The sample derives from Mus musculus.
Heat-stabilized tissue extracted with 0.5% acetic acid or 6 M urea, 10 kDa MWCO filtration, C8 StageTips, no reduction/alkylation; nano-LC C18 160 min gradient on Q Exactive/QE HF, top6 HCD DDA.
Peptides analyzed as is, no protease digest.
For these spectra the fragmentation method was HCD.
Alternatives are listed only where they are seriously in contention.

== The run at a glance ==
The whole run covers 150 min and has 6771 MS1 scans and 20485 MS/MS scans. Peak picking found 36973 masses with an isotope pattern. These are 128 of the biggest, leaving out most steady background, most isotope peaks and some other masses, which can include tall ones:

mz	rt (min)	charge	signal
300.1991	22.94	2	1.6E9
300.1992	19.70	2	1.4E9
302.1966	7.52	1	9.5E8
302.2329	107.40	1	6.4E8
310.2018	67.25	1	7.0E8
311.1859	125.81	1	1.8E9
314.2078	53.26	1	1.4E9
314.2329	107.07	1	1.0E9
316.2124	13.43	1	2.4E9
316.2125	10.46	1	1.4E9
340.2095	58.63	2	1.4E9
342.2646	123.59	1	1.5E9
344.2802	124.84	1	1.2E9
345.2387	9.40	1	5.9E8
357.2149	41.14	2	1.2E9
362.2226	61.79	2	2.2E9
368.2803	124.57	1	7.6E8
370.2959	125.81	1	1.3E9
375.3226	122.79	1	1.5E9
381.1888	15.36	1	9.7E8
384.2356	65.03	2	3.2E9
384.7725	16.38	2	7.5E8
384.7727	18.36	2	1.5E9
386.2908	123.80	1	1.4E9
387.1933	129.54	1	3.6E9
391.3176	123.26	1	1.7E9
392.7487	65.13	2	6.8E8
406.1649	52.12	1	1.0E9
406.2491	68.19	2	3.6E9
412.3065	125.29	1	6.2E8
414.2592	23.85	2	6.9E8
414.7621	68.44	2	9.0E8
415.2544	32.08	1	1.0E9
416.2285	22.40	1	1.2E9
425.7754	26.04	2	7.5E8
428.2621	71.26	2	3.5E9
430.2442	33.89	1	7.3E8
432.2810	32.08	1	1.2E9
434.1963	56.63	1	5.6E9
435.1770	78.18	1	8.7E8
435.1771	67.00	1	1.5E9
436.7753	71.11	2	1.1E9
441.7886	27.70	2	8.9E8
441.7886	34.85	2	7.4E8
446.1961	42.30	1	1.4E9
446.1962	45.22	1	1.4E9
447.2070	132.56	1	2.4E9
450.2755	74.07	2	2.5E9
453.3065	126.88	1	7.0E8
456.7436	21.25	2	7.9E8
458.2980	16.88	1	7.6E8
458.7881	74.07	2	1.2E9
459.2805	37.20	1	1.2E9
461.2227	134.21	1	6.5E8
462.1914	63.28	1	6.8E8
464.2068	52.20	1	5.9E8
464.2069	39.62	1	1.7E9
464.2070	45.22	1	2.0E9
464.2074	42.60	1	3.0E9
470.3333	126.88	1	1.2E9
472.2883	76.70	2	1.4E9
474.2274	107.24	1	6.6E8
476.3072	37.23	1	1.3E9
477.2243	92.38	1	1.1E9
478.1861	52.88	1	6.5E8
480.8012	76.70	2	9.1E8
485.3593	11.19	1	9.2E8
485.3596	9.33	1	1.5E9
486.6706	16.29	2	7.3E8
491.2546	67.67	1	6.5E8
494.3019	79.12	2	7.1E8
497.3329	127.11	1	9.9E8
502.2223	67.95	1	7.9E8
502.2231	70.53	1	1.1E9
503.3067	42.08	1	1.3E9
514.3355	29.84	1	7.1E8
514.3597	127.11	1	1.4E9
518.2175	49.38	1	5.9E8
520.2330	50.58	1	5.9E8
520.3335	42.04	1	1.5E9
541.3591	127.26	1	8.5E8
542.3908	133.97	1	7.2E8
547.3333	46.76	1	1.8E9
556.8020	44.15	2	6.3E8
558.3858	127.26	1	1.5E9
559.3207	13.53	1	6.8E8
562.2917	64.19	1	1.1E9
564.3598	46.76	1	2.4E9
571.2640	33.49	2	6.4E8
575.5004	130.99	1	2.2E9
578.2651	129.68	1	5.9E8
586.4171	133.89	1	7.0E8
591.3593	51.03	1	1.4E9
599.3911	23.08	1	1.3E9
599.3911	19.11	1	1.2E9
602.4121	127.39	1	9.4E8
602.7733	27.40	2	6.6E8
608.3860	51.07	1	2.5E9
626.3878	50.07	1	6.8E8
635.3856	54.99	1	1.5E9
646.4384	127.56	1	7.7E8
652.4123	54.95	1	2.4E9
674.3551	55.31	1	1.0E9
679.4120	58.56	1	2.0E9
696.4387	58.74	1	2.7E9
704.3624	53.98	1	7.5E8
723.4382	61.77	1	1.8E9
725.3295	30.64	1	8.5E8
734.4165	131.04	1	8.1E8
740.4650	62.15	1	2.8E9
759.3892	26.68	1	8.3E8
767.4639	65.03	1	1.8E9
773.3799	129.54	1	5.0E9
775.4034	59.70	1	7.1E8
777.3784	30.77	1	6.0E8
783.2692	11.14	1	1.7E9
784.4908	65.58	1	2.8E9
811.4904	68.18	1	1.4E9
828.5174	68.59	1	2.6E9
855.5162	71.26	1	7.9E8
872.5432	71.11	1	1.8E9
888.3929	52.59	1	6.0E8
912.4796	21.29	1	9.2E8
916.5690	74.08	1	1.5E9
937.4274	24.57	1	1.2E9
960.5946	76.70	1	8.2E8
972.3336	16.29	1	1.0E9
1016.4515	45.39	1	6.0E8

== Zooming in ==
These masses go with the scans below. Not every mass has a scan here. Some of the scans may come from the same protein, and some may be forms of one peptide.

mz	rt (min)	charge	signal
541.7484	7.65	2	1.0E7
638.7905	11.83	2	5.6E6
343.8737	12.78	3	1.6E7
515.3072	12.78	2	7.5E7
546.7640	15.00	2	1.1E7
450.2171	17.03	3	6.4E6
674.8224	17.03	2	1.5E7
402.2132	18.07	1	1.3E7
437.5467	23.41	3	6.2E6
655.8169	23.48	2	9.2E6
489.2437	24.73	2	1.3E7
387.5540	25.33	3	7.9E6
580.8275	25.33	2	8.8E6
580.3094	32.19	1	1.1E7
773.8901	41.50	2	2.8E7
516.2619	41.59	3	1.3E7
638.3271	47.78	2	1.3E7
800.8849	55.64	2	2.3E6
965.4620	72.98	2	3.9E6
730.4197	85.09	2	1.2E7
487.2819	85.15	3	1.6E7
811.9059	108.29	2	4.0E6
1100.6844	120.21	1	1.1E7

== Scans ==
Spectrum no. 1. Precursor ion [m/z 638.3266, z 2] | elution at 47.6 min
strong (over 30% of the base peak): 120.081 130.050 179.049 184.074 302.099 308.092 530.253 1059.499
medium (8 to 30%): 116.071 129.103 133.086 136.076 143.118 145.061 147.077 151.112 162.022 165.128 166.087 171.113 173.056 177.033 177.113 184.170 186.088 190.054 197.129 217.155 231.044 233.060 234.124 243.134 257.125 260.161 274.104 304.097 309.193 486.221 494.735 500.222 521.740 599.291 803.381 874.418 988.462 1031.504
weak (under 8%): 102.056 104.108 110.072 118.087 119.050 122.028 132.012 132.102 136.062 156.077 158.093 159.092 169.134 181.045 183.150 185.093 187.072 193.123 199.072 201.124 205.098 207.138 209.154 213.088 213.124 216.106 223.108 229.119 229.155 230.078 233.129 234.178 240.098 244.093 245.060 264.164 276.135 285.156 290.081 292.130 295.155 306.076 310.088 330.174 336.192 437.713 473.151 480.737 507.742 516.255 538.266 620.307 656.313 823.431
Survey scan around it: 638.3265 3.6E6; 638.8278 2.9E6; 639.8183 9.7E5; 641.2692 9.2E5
Fragment ions: 118.087 = y1, 217.155 = y2, 230.078 = b2, 500.222 = b4, 599.291 = b5, 656.313 = b6, 803.381 = b7, 874.418 = b8, 437.713 = b8^2+, 988.462 = b9, 494.735 = b9^2+, 1059.499 = b10, 530.253 = b10^2+, 486.221 = b9-NH3^2+, 521.740 = b10-NH3^2+, 1031.504 = a10, 257.125 = int ANA, 276.135 = int GFA, 285.156 = int NAV, 120.081 = immonium F
Candidate: DNNRVGFANAVV (99%)

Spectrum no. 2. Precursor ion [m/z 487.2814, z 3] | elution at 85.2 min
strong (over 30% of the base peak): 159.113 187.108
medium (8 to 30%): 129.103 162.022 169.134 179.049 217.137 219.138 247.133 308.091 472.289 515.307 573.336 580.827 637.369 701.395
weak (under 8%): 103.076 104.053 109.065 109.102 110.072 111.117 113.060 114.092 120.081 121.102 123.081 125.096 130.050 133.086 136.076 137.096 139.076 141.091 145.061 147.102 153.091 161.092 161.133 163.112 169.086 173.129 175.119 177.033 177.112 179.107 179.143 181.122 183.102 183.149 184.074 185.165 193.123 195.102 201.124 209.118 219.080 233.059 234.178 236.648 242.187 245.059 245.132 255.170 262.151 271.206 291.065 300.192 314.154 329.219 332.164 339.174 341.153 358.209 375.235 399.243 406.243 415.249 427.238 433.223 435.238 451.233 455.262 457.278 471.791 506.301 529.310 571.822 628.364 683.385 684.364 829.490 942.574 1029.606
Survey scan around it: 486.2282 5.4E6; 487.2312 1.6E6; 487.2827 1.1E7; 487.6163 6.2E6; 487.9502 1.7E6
Fragment ions: 175.119 = y1, 262.151 = y2, 375.235 = y3, 472.289 = y4, 236.648 = y4^2+, 573.336 = y5, 701.395 = y6, 829.490 = y7, 415.249 = y7^2+, 942.574 = y8, 471.791 = y8^2+, 1029.606 = y9, 515.307 = y9^2+, 580.827 = y10^2+, 637.369 = y11^2+, 187.108 = b2, 300.192 = b3, 358.209 = y3-NH3, 455.262 = y4-NH3, 683.385 = y6-H2O, 684.364 = y6-NH3, 406.243 = y7-H2O^2+, 506.301 = y9-H2O^2+, 571.822 = y10-H2O^2+, 628.364 = y11-H2O^2+, 159.113 = a2, 173.129 = int SL-CO, 201.124 = int SL, 217.137 = int LM-CO, 219.080 = int MS, 242.187 = int LK, 245.132 = int LM, 314.154 = int LMS-H2O, 329.219 = int SLK, 332.164 = int LMS, 457.278 = int SLKQ, 104.053 = immonium M
Candidate: SVLMSLKQTPLSR (99%)

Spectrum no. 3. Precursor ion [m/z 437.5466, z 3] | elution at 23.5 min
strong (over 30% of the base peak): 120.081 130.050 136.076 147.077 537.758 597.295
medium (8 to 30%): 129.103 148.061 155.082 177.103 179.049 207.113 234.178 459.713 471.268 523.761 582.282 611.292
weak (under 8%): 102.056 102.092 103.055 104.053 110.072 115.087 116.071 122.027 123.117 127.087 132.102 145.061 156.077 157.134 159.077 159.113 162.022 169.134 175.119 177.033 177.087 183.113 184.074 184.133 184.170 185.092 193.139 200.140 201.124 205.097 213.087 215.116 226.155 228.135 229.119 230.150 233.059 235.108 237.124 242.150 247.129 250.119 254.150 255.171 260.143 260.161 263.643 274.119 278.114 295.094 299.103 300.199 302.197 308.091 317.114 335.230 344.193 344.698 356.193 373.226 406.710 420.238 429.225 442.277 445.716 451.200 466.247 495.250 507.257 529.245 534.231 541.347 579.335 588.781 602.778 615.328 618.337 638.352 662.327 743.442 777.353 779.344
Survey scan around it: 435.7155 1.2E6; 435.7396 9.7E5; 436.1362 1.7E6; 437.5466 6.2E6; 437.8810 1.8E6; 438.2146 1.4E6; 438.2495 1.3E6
Fragment ions: 237.124 = y2, 582.282 = y10^2+, 534.231 = b4, 459.713 = b7^2+, 537.758 = b9^2+, 611.292 = b10^2+, 451.200 = b7-NH3^2+, 529.245 = b9-NH3^2+, 602.778 = b10-NH3^2+, 235.108 = a2, 120.081 = immonium F
Candidate: FDRDNNRVGFA (99%)

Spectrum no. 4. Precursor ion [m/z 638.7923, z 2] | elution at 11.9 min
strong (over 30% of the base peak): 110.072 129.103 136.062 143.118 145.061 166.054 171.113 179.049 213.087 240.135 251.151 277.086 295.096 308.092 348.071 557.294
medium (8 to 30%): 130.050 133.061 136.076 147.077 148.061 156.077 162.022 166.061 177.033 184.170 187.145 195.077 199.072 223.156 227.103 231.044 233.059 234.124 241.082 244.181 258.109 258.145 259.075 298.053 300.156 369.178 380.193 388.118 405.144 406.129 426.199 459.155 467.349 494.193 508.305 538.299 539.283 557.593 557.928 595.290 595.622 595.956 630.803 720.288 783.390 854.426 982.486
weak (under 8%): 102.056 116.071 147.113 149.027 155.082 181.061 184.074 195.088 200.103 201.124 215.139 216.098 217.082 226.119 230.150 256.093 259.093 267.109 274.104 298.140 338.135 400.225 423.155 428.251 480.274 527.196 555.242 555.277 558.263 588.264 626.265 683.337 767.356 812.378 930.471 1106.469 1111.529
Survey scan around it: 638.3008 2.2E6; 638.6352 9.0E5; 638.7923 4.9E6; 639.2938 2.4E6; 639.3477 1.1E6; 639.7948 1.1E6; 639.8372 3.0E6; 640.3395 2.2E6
Fragment ions: 166.054 = y1, 295.096 = y2, 423.155 = y3, 494.193 = y4, 720.288 = y6, 1106.469 = y9, 171.113 = b2, 300.156 = b3, 428.251 = b4, 557.294 = b5, 783.390 = b7, 854.426 = b8, 982.486 = b9, 1111.529 = b10, 277.086 = y2-H2O, 405.144 = y3-H2O, 406.129 = y3-NH3, 539.283 = b5-H2O, 143.118 = a2, 298.140 = int PEA, 426.199 = int PEAQ, 555.242 = int PEAQE, 102.056 = immonium E
Candidate: GIEKEPEAQEM[Oxidation] (99%)

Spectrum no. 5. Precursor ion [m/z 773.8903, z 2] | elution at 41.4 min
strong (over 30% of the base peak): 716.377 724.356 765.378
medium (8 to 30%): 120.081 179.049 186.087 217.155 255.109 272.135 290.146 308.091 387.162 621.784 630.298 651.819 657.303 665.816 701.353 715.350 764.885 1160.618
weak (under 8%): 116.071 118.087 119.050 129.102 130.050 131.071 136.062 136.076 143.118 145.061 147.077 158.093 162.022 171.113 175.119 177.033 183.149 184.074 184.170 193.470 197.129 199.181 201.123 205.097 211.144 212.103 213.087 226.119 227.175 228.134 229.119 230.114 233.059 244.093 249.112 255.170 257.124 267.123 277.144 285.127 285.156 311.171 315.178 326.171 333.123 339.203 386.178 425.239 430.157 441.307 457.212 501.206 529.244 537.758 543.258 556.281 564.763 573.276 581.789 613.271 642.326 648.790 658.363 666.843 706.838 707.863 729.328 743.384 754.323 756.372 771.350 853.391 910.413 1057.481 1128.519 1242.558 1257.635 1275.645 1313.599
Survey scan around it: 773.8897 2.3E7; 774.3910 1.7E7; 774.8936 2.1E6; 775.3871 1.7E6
Against scan 1, this peptide measures about 271.13 Da heavier. The peaks in common include scan 1's y1 and y2. Shifted by that mass, divided by the ion's charge: scan 1's b2 to 501.206 (b4 here), b4 to 771.350 (b6 here), b8^2+ to 573.276 (b10^2+ here), b9^2+ to 630.298 (b11^2+ here), b10^2+ to 665.816 (b12^2+ here).
Fragment ions: 118.087 = y1, 217.155 = y2, 1160.618 = y11, 1275.645 = y12, 716.377 = y13^2+, 272.135 = b2, 387.162 = b3, 501.206 = b4, 771.350 = b6, 537.758 = b9^2+, 573.276 = b10^2+, 630.298 = b11^2+, 665.816 = b12^2+, 715.350 = b13^2+, 1257.635 = y12-H2O, 707.863 = y13-NH3^2+, 255.109 = b2-NH3, 754.323 = b6-NH3, 853.391 = b7-NH3, 910.413 = b8-NH3, 1057.481 = b9-NH3, 529.244 = b9-NH3^2+, 1128.519 = b10-NH3, 564.763 = b10-NH3^2+, 1242.558 = b11-NH3, 621.784 = b11-NH3^2+, 1313.599 = b12-NH3, 657.303 = b12-NH3^2+, 706.838 = b13-NH3^2+, 764.885 = parent-H2O^2+, 765.378 = parent-NH3^2+, 143.118 = int AV-CO, 158.093 = int AN-CO, 171.113 = int AV, 186.087 = int AN, 205.097 = int GF, 257.124 = int ANA, 285.156 = int NAV, 386.178 = int RDN, 120.081 = immonium F
Candidate: DRDNNRVGFANAVV (99%)

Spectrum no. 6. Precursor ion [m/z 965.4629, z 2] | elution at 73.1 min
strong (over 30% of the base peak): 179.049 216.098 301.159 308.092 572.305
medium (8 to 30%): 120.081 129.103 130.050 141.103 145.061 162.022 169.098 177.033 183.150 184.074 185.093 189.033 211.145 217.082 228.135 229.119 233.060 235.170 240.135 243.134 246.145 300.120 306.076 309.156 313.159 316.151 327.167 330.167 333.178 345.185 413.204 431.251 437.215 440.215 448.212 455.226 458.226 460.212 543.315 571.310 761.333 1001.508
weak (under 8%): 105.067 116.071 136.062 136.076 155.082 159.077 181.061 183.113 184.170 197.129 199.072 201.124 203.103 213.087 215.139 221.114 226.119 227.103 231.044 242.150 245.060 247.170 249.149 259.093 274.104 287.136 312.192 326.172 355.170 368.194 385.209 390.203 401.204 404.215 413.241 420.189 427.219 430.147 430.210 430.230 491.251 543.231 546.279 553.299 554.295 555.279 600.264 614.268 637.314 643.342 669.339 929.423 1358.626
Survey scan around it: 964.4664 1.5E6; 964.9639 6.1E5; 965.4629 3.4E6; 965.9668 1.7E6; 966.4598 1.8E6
Fragment ions: 246.145 = y2, 333.178 = y3, 404.215 = y4, 572.305 = y6, 643.342 = y7, 1001.508 = y11, 217.082 = b2, 330.167 = b3, 401.204 = b4, 458.226 = b5, 571.310 = b6, 929.423 = b9, 1358.626 = b14, 228.135 = y2-H2O, 229.119 = y2-NH3, 316.151 = y3-NH3, 554.295 = y6-H2O, 555.279 = y6-NH3, 199.072 = b2-H2O, 440.215 = b5-H2O, 553.299 = b6-H2O, 430.230 = a5, 543.315 = a6, 226.119 = int GAP, 240.135 = int APA, 242.150 = int IAG, 287.136 = int ASQ, 327.167 = int PAAS, 430.210 = int PGFGA, 455.226 = int PAASQ, 120.081 = immonium F
Candidate: SEIAGIENDPGFGAPAASQV (99%)

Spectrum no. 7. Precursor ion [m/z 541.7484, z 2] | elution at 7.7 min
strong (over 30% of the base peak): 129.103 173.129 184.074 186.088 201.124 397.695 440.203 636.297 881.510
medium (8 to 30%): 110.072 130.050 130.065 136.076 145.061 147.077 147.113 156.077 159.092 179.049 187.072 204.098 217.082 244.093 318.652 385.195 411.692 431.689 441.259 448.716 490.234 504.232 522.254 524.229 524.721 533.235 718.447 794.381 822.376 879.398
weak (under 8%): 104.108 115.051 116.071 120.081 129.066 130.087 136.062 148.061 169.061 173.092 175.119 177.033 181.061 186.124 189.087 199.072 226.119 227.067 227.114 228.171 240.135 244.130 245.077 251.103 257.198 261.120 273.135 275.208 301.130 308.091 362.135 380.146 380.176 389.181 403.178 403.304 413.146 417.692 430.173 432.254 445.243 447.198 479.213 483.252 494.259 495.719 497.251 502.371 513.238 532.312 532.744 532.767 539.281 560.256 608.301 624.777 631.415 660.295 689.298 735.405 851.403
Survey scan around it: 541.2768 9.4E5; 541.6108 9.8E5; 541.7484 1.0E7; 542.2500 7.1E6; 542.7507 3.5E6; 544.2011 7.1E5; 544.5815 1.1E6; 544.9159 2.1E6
Fragment ions: 204.098 = y2, 261.120 = y3, 447.198 = y4, 513.238 = y10^2+, 115.051 = b2, 385.195 = b5, 522.254 = b6, 636.297 = b7, 318.652 = b7^2+, 822.376 = b8, 411.692 = b8^2+, 879.398 = b9, 440.203 = b9^2+, 504.232 = b10^2+, 186.088 = y2-H2O, 187.072 = y2-NH3, 244.093 = y3-NH3, 430.173 = y4-NH3, 403.178 = b8-NH3^2+, 431.689 = b9-NH3^2+, 495.719 = b10-NH3^2+, 494.259 = a6, 608.301 = a7, 794.381 = a8, 851.403 = a9, 532.744 = parent-H2O^2+, 533.235 = parent-NH3^2+, 110.072 = immonium H, 159.092 = immonium W
Candidate: GGGGRHNWGQG (99%)

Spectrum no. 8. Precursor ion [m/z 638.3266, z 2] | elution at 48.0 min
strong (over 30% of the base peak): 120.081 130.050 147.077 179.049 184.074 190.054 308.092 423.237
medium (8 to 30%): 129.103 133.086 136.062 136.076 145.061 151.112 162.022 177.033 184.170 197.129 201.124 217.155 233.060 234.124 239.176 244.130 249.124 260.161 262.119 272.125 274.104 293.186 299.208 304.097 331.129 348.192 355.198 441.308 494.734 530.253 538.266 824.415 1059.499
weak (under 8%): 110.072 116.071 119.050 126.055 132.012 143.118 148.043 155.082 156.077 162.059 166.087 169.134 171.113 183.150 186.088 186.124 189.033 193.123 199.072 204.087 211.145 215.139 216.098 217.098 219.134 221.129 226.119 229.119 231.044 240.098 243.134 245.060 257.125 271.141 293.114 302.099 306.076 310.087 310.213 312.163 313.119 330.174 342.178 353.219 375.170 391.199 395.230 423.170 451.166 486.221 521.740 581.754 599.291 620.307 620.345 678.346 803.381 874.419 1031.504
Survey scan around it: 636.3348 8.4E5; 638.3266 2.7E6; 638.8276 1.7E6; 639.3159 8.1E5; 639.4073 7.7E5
Same precursor as scan 1 and at about the same time. Shared peaks include that scan's b5, b7, b8, b9^2+, b10, b10^2+ and y2.
Fragment ions: 217.155 = y2, 620.345 = y6, 599.291 = b5, 803.381 = b7, 874.419 = b8, 494.734 = b9^2+, 1059.499 = b10, 530.253 = b10^2+, 486.221 = b9-NH3^2+, 521.740 = b10-NH3^2+, 1031.504 = a10, 120.081 = immonium F
Candidate: DNNRVGFANAVV (90%)

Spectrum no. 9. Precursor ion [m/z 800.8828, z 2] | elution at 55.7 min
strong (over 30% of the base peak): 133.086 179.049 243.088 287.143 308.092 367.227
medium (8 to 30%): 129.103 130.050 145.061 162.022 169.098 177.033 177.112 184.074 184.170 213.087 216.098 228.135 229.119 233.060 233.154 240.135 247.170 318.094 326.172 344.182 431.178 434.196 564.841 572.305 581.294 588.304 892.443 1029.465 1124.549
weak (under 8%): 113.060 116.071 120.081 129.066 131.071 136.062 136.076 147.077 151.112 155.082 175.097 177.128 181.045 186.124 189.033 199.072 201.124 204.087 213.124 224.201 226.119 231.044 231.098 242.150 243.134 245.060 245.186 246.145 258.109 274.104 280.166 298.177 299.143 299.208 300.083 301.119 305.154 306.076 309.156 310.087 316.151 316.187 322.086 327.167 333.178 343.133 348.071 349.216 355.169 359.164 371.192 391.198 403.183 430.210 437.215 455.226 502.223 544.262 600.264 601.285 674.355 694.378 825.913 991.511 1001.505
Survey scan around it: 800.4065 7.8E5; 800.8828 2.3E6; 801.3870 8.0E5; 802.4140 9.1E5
Compared with scan 6, this peptide measures about 329.16 Da lighter. Shared peaks include that scan's y2, y3, y6 and y11. Shifted by that mass: that scan's b5 to 129.066 (b2 here), b6 to 242.150 (b3 here), b9 to 600.264 (b6 here), b14 to 1029.465 (b11 here).
Fragment ions: 246.145 = y2, 333.178 = y3, 572.305 = y6, 1001.505 = y11, 129.066 = b2, 242.150 = b3, 371.192 = b4, 600.264 = b6, 1029.465 = b11, 228.135 = y2-H2O, 229.119 = y2-NH3, 316.151 = y3-NH3, 120.081 = immonium F
Candidate: AGIENDPGFGAPAASQV (90%)

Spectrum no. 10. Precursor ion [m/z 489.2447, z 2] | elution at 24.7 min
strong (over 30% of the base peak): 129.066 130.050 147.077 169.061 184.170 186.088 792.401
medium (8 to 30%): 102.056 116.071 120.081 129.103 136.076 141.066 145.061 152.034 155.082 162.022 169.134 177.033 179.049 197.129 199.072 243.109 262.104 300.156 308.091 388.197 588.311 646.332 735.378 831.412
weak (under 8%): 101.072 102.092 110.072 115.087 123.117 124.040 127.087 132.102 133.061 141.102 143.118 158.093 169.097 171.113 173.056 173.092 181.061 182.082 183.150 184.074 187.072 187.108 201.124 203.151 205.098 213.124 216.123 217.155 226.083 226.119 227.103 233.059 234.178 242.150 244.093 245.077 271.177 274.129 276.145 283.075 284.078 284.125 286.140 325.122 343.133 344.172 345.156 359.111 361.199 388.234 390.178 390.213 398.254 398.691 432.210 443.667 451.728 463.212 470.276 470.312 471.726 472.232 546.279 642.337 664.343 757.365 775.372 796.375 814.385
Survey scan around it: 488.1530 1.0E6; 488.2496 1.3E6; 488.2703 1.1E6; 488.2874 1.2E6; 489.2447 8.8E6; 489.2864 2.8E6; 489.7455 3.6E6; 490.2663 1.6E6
Fragment ions: 147.077 = y1, 262.104 = y2, 432.210 = y4, 588.311 = y5, 735.378 = y6, 792.401 = y7, 186.088 = b2, 243.109 = b3, 390.178 = b4, 546.279 = b5, 831.412 = b8, 129.066 = y1-H2O, 130.050 = y1-NH3, 244.093 = y2-H2O, 245.077 = y2-NH3, 775.372 = y7-NH3, 451.728 = y8-H2O^2+, 169.061 = b2-NH3, 226.083 = b3-NH3, 642.337 = b6-NH3, 814.385 = b8-NH3, 158.093 = a2, 143.118 = int LG-CO, 145.061 = int GD-CO, 171.113 = int LG, 173.056 = int GD, 205.098 = int GF, 286.140 = int LGD, 361.199 = int GFR, 101.072 = immonium Q, 120.081 = immonium F
Candidate: GQGFRLGDQ (99%)

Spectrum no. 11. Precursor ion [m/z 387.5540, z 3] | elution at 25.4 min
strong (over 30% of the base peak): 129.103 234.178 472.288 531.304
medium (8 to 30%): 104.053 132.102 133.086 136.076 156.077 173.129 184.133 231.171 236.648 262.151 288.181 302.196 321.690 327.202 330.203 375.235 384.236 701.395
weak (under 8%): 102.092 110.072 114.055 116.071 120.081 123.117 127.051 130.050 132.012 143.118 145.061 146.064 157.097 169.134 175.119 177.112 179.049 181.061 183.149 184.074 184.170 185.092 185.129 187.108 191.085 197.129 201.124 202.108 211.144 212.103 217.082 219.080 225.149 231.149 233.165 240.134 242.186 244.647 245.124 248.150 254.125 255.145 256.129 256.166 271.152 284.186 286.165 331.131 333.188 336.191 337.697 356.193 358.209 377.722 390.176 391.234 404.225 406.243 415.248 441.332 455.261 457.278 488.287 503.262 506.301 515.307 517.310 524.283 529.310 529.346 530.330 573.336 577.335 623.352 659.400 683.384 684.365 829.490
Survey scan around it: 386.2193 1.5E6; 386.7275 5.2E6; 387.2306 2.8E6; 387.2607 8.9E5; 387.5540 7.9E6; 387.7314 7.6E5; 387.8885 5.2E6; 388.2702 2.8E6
Against scan 2, this peptide measures about 299.18 Da lighter. The peaks in common include that scan's y3, y4, y4^2+, y5, y6, y7, y7^2+ and y9^2+.
Fragment ions: 175.119 = y1, 262.151 = y2, 375.235 = y3, 472.288 = y4, 236.648 = y4^2+, 573.336 = y5, 701.395 = y6, 829.490 = y7, 415.248 = y7^2+, 515.307 = y9^2+, 219.080 = b2, 245.124 = y2-NH3, 358.209 = y3-NH3, 455.261 = y4-NH3, 683.384 = y6-H2O, 684.365 = y6-NH3, 406.243 = y7-H2O^2+, 506.301 = y9-H2O^2+, 191.085 = a2, 457.278 = int SLKQ, 104.053 = immonium M
Candidate: MSLKQTPLSR (99%)

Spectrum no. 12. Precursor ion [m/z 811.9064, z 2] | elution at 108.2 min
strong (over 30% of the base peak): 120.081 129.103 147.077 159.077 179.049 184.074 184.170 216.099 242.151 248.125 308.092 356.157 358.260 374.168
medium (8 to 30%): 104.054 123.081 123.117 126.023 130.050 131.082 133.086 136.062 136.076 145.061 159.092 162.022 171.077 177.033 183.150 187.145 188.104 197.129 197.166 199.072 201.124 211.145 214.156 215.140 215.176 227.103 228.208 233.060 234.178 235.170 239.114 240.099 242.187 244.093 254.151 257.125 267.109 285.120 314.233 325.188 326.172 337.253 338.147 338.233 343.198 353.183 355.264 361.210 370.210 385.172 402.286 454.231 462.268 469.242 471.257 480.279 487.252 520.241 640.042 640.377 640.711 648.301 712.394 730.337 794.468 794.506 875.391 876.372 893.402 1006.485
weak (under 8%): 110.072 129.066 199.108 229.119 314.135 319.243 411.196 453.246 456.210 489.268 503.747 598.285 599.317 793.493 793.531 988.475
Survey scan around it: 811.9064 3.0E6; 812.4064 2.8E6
Fragment ions: 147.077 = y2, 248.125 = y3, 361.210 = y4, 489.268 = y5, 216.099 = b2, 374.168 = b4, 487.252 = b5, 730.337 = b7, 893.402 = b8, 1006.485 = b9, 129.066 = y2-H2O, 343.198 = y4-H2O, 471.257 = y5-H2O, 599.317 = y6-H2O, 712.394 = y7-H2O, 199.072 = b2-NH3, 285.120 = b3-H2O, 356.157 = b4-H2O, 469.242 = b5-H2O, 598.285 = b6-NH3, 875.391 = b8-H2O, 876.372 = b8-NH3, 988.475 = b9-H2O, 188.104 = a2, 370.210 = int LQQ, 520.241 = int IQDY, 136.076 = immonium Y
Candidate: NTSAIQDYLQQLTGA (99%)

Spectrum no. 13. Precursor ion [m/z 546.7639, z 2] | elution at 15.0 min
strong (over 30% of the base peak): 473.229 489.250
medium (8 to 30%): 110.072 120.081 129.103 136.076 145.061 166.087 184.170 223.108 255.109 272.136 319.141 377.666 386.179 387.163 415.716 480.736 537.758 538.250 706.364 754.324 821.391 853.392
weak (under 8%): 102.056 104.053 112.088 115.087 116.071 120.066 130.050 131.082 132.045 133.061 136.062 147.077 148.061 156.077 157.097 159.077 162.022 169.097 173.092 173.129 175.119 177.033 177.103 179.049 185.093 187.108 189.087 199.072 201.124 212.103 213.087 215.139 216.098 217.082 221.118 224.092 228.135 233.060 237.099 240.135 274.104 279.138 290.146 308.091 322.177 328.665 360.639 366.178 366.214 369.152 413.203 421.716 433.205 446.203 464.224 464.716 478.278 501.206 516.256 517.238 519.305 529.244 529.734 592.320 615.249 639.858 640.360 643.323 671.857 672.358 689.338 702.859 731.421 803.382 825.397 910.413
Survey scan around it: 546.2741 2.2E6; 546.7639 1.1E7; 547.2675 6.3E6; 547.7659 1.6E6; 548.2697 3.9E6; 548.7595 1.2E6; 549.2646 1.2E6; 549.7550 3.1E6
Against scan 5, the neutral mass is about 454.25 Da lighter. Recurring here: scan 5's b2, b3 and b4. Shifted by that mass, divided by the ion's charge: scan 5's y11 to 706.364 (y6 here), y12 to 821.391 (y7 here), y13^2+ to 489.250 (y8^2+ here).
Fragment ions: 166.087 = y1, 223.108 = y2, 322.177 = y3, 478.278 = y4, 592.320 = y5, 706.364 = y6, 821.391 = y7, 489.250 = y8^2+, 272.136 = b2, 387.163 = b3, 501.206 = b4, 615.249 = b5, 386.179 = b6^2+, 464.224 = b8^2+, 689.338 = y6-NH3, 803.382 = y7-H2O, 480.736 = y8-NH3^2+, 255.109 = b2-NH3, 369.152 = b3-H2O, 754.324 = b6-NH3, 377.666 = b6-NH3^2+, 853.392 = b7-NH3, 910.413 = b8-NH3, 537.758 = parent-H2O^2+, 538.250 = parent-NH3^2+, 129.103 = int VG-CO, 157.097 = int VG, 112.088 = immonium R-NH3, 120.081 = immonium F
Candidate: DRDNNRVGF (99%)

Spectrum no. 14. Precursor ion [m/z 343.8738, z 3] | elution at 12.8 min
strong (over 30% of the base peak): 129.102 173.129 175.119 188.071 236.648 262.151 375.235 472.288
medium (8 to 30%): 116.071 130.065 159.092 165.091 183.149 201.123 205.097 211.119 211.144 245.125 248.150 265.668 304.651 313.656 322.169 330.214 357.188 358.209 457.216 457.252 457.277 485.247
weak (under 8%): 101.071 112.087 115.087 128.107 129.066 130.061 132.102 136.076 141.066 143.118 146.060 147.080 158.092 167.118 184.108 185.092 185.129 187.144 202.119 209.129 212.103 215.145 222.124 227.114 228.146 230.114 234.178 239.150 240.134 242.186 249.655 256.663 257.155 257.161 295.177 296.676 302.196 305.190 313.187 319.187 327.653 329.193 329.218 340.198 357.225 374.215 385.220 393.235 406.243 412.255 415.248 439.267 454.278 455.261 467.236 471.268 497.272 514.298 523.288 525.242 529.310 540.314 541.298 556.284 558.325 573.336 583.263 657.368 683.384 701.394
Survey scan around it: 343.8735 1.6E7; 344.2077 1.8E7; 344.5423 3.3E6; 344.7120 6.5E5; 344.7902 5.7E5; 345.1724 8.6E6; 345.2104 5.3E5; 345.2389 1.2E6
Against scan 11, the neutral mass is about 131.04 Da lighter. The peaks in common include that scan's y1, y2, y3, y4, y4^2+, y5, y6 and y7^2+.
Fragment ions: 175.119 = y1, 262.151 = y2, 375.235 = y3, 472.288 = y4, 236.648 = y4^2+, 573.336 = y5, 701.394 = y6, 415.248 = y7^2+, 201.123 = b2, 329.218 = b3, 457.277 = b4, 558.325 = b5, 158.092 = y1-NH3, 245.125 = y2-NH3, 357.225 = y3-H2O, 358.209 = y3-NH3, 454.278 = y4-H2O, 455.261 = y4-NH3, 683.384 = y6-H2O, 406.243 = y7-H2O^2+, 439.267 = b4-H2O, 540.314 = b5-H2O, 541.298 = b5-NH3, 319.187 = b6-H2O^2+, 173.129 = a2, 183.149 = int PL-CO, 202.119 = int QT-CO, 211.144 = int PL, 212.103 = int QT-H2O, 230.114 = int QT, 242.186 = int LK, 257.161 = int KQ, 101.071 = immonium Q, 112.087 = immonium R-NH3
Candidate: SLKQTPLSR (99%)

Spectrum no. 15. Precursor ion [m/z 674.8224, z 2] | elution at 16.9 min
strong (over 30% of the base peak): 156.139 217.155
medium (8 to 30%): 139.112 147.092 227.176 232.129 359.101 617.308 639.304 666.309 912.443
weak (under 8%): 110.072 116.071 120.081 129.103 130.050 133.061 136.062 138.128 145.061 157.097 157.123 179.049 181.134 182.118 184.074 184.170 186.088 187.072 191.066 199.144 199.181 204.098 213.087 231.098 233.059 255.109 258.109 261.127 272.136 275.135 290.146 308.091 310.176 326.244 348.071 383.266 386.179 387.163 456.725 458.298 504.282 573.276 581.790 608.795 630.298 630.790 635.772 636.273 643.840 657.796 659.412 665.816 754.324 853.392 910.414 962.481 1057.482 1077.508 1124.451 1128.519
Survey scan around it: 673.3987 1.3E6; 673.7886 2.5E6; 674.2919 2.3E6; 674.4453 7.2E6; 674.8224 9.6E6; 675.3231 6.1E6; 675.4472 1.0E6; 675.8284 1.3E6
Against scan 5, the neutral mass is about 198.14 Da lighter. Shared peaks include scan 5's b2, b3, b10^2+ and b11^2+. Moved by the same mass, divided by the ion's charge: that scan's y11 to 962.481 (y9 here), y12 to 1077.508 (y10 here), y13^2+ to 617.308 (y11^2+ here).
Fragment ions: 204.098 = y2, 275.135 = y3, 962.481 = y9, 1077.508 = y10, 617.308 = y11^2+, 272.136 = b2, 387.163 = b3, 386.179 = b6^2+, 573.276 = b10^2+, 630.298 = b11^2+, 186.088 = y2-H2O, 187.072 = y2-NH3, 258.109 = y3-NH3, 608.795 = y11-NH3^2+, 255.109 = b2-NH3, 754.324 = b6-NH3, 853.392 = b7-NH3, 910.414 = b8-NH3, 1057.482 = b9-NH3, 1128.519 = b10-NH3, 665.816 = parent-H2O^2+, 666.309 = parent-NH3^2+, 120.081 = immonium F
Candidate: DRDNNRVGFANA (99%)

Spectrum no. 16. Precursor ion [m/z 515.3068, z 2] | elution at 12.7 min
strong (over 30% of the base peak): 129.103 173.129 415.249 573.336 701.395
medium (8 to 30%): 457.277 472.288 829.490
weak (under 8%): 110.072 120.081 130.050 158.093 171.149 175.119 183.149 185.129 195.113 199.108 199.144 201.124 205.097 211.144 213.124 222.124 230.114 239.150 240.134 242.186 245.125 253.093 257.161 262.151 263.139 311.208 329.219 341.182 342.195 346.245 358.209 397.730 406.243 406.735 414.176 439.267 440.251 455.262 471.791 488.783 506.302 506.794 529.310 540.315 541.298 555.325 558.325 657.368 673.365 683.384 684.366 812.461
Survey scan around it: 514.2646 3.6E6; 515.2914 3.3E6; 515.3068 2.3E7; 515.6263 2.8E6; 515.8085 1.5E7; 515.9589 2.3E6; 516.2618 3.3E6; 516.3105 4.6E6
Same neutral mass as scan 14, in a different charge state and at about the same time. The peaks in common include that scan's b4, b5, y1, y2, y4, y5, y6 and y7^2+.
Fragment ions: 175.119 = y1, 262.151 = y2, 472.288 = y4, 573.336 = y5, 701.395 = y6, 829.490 = y7, 415.249 = y7^2+, 471.791 = y8^2+, 201.124 = b2, 329.219 = b3, 457.277 = b4, 558.325 = b5, 158.093 = y1-NH3, 245.125 = y2-NH3, 358.209 = y3-NH3, 455.262 = y4-NH3, 555.325 = y5-H2O, 683.384 = y6-H2O, 684.366 = y6-NH3, 342.195 = y6-H2O^2+, 812.461 = y7-NH3, 406.243 = y7-H2O^2+, 406.735 = y7-NH3^2+, 311.208 = b3-H2O, 439.267 = b4-H2O, 440.251 = b4-NH3, 540.315 = b5-H2O, 541.298 = b5-NH3, 173.129 = a2, 506.302 = parent-H2O^2+, 506.794 = parent-NH3^2+, 183.149 = int PL-CO, 199.108 = int TP, 211.144 = int PL, 230.114 = int QT, 242.186 = int LK, 257.161 = int KQ
Candidate: SLKQTPLSR (99%)

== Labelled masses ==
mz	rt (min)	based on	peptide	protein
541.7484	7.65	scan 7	GGGGRHNWGQG	Derl1
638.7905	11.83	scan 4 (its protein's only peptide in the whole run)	GIEKEPEAQEM[Oxidation]	Septin9 (rests on one peptide)
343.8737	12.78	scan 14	SLKQTPLSR	Cltb
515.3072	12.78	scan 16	SLKQTPLSR	Cltb
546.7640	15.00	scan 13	DRDNNRVGF	Ctsd
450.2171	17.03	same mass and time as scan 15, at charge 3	DRDNNRVGFANA	Ctsd
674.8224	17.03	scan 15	DRDNNRVGFANA	Ctsd
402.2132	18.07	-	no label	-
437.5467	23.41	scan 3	FDRDNNRVGFA	Ctsd
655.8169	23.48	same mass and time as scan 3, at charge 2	FDRDNNRVGFA	Ctsd
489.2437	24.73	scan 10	GQGFRLGDQ	Derl1
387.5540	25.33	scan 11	MSLKQTPLSR	Cltb
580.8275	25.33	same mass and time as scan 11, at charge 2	MSLKQTPLSR	Cltb
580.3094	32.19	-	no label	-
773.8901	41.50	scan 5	DRDNNRVGFANAVV	Ctsd
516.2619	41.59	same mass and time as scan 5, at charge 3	DRDNNRVGFANAVV	Ctsd
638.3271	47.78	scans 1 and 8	DNNRVGFANAVV	Ctsd
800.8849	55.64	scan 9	AGIENDPGFGAPAASQV	Cltb
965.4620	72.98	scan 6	SEIAGIENDPGFGAPAASQV	Cltb
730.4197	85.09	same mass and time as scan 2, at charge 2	SVLMSLKQTPLSR	Cltb
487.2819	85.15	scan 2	SVLMSLKQTPLSR	Cltb
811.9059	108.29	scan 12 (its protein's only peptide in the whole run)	NTSAIQDYLQQLTGA	Glrx (rests on one peptide)
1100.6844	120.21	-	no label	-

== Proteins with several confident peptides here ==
- Scans 1, 3, 5, 8, 13 and 15: 5 peptides of Cathepsin D (Ctsd, P18242). These scans cover residues 395-409 of its 410 residues.
- Scans 2, 6, 9, 11, 14 and 16: 5 peptides of Clathrin light chain B (Cltb, Q6IRU5). These scans cover residues 33-52 and 217-229 of its 229 residues.
- Scans 7 and 10: 2 peptides of Derlin-1 (Derl1, Q99J56). These scans cover residues 235-251 of its 251 residues.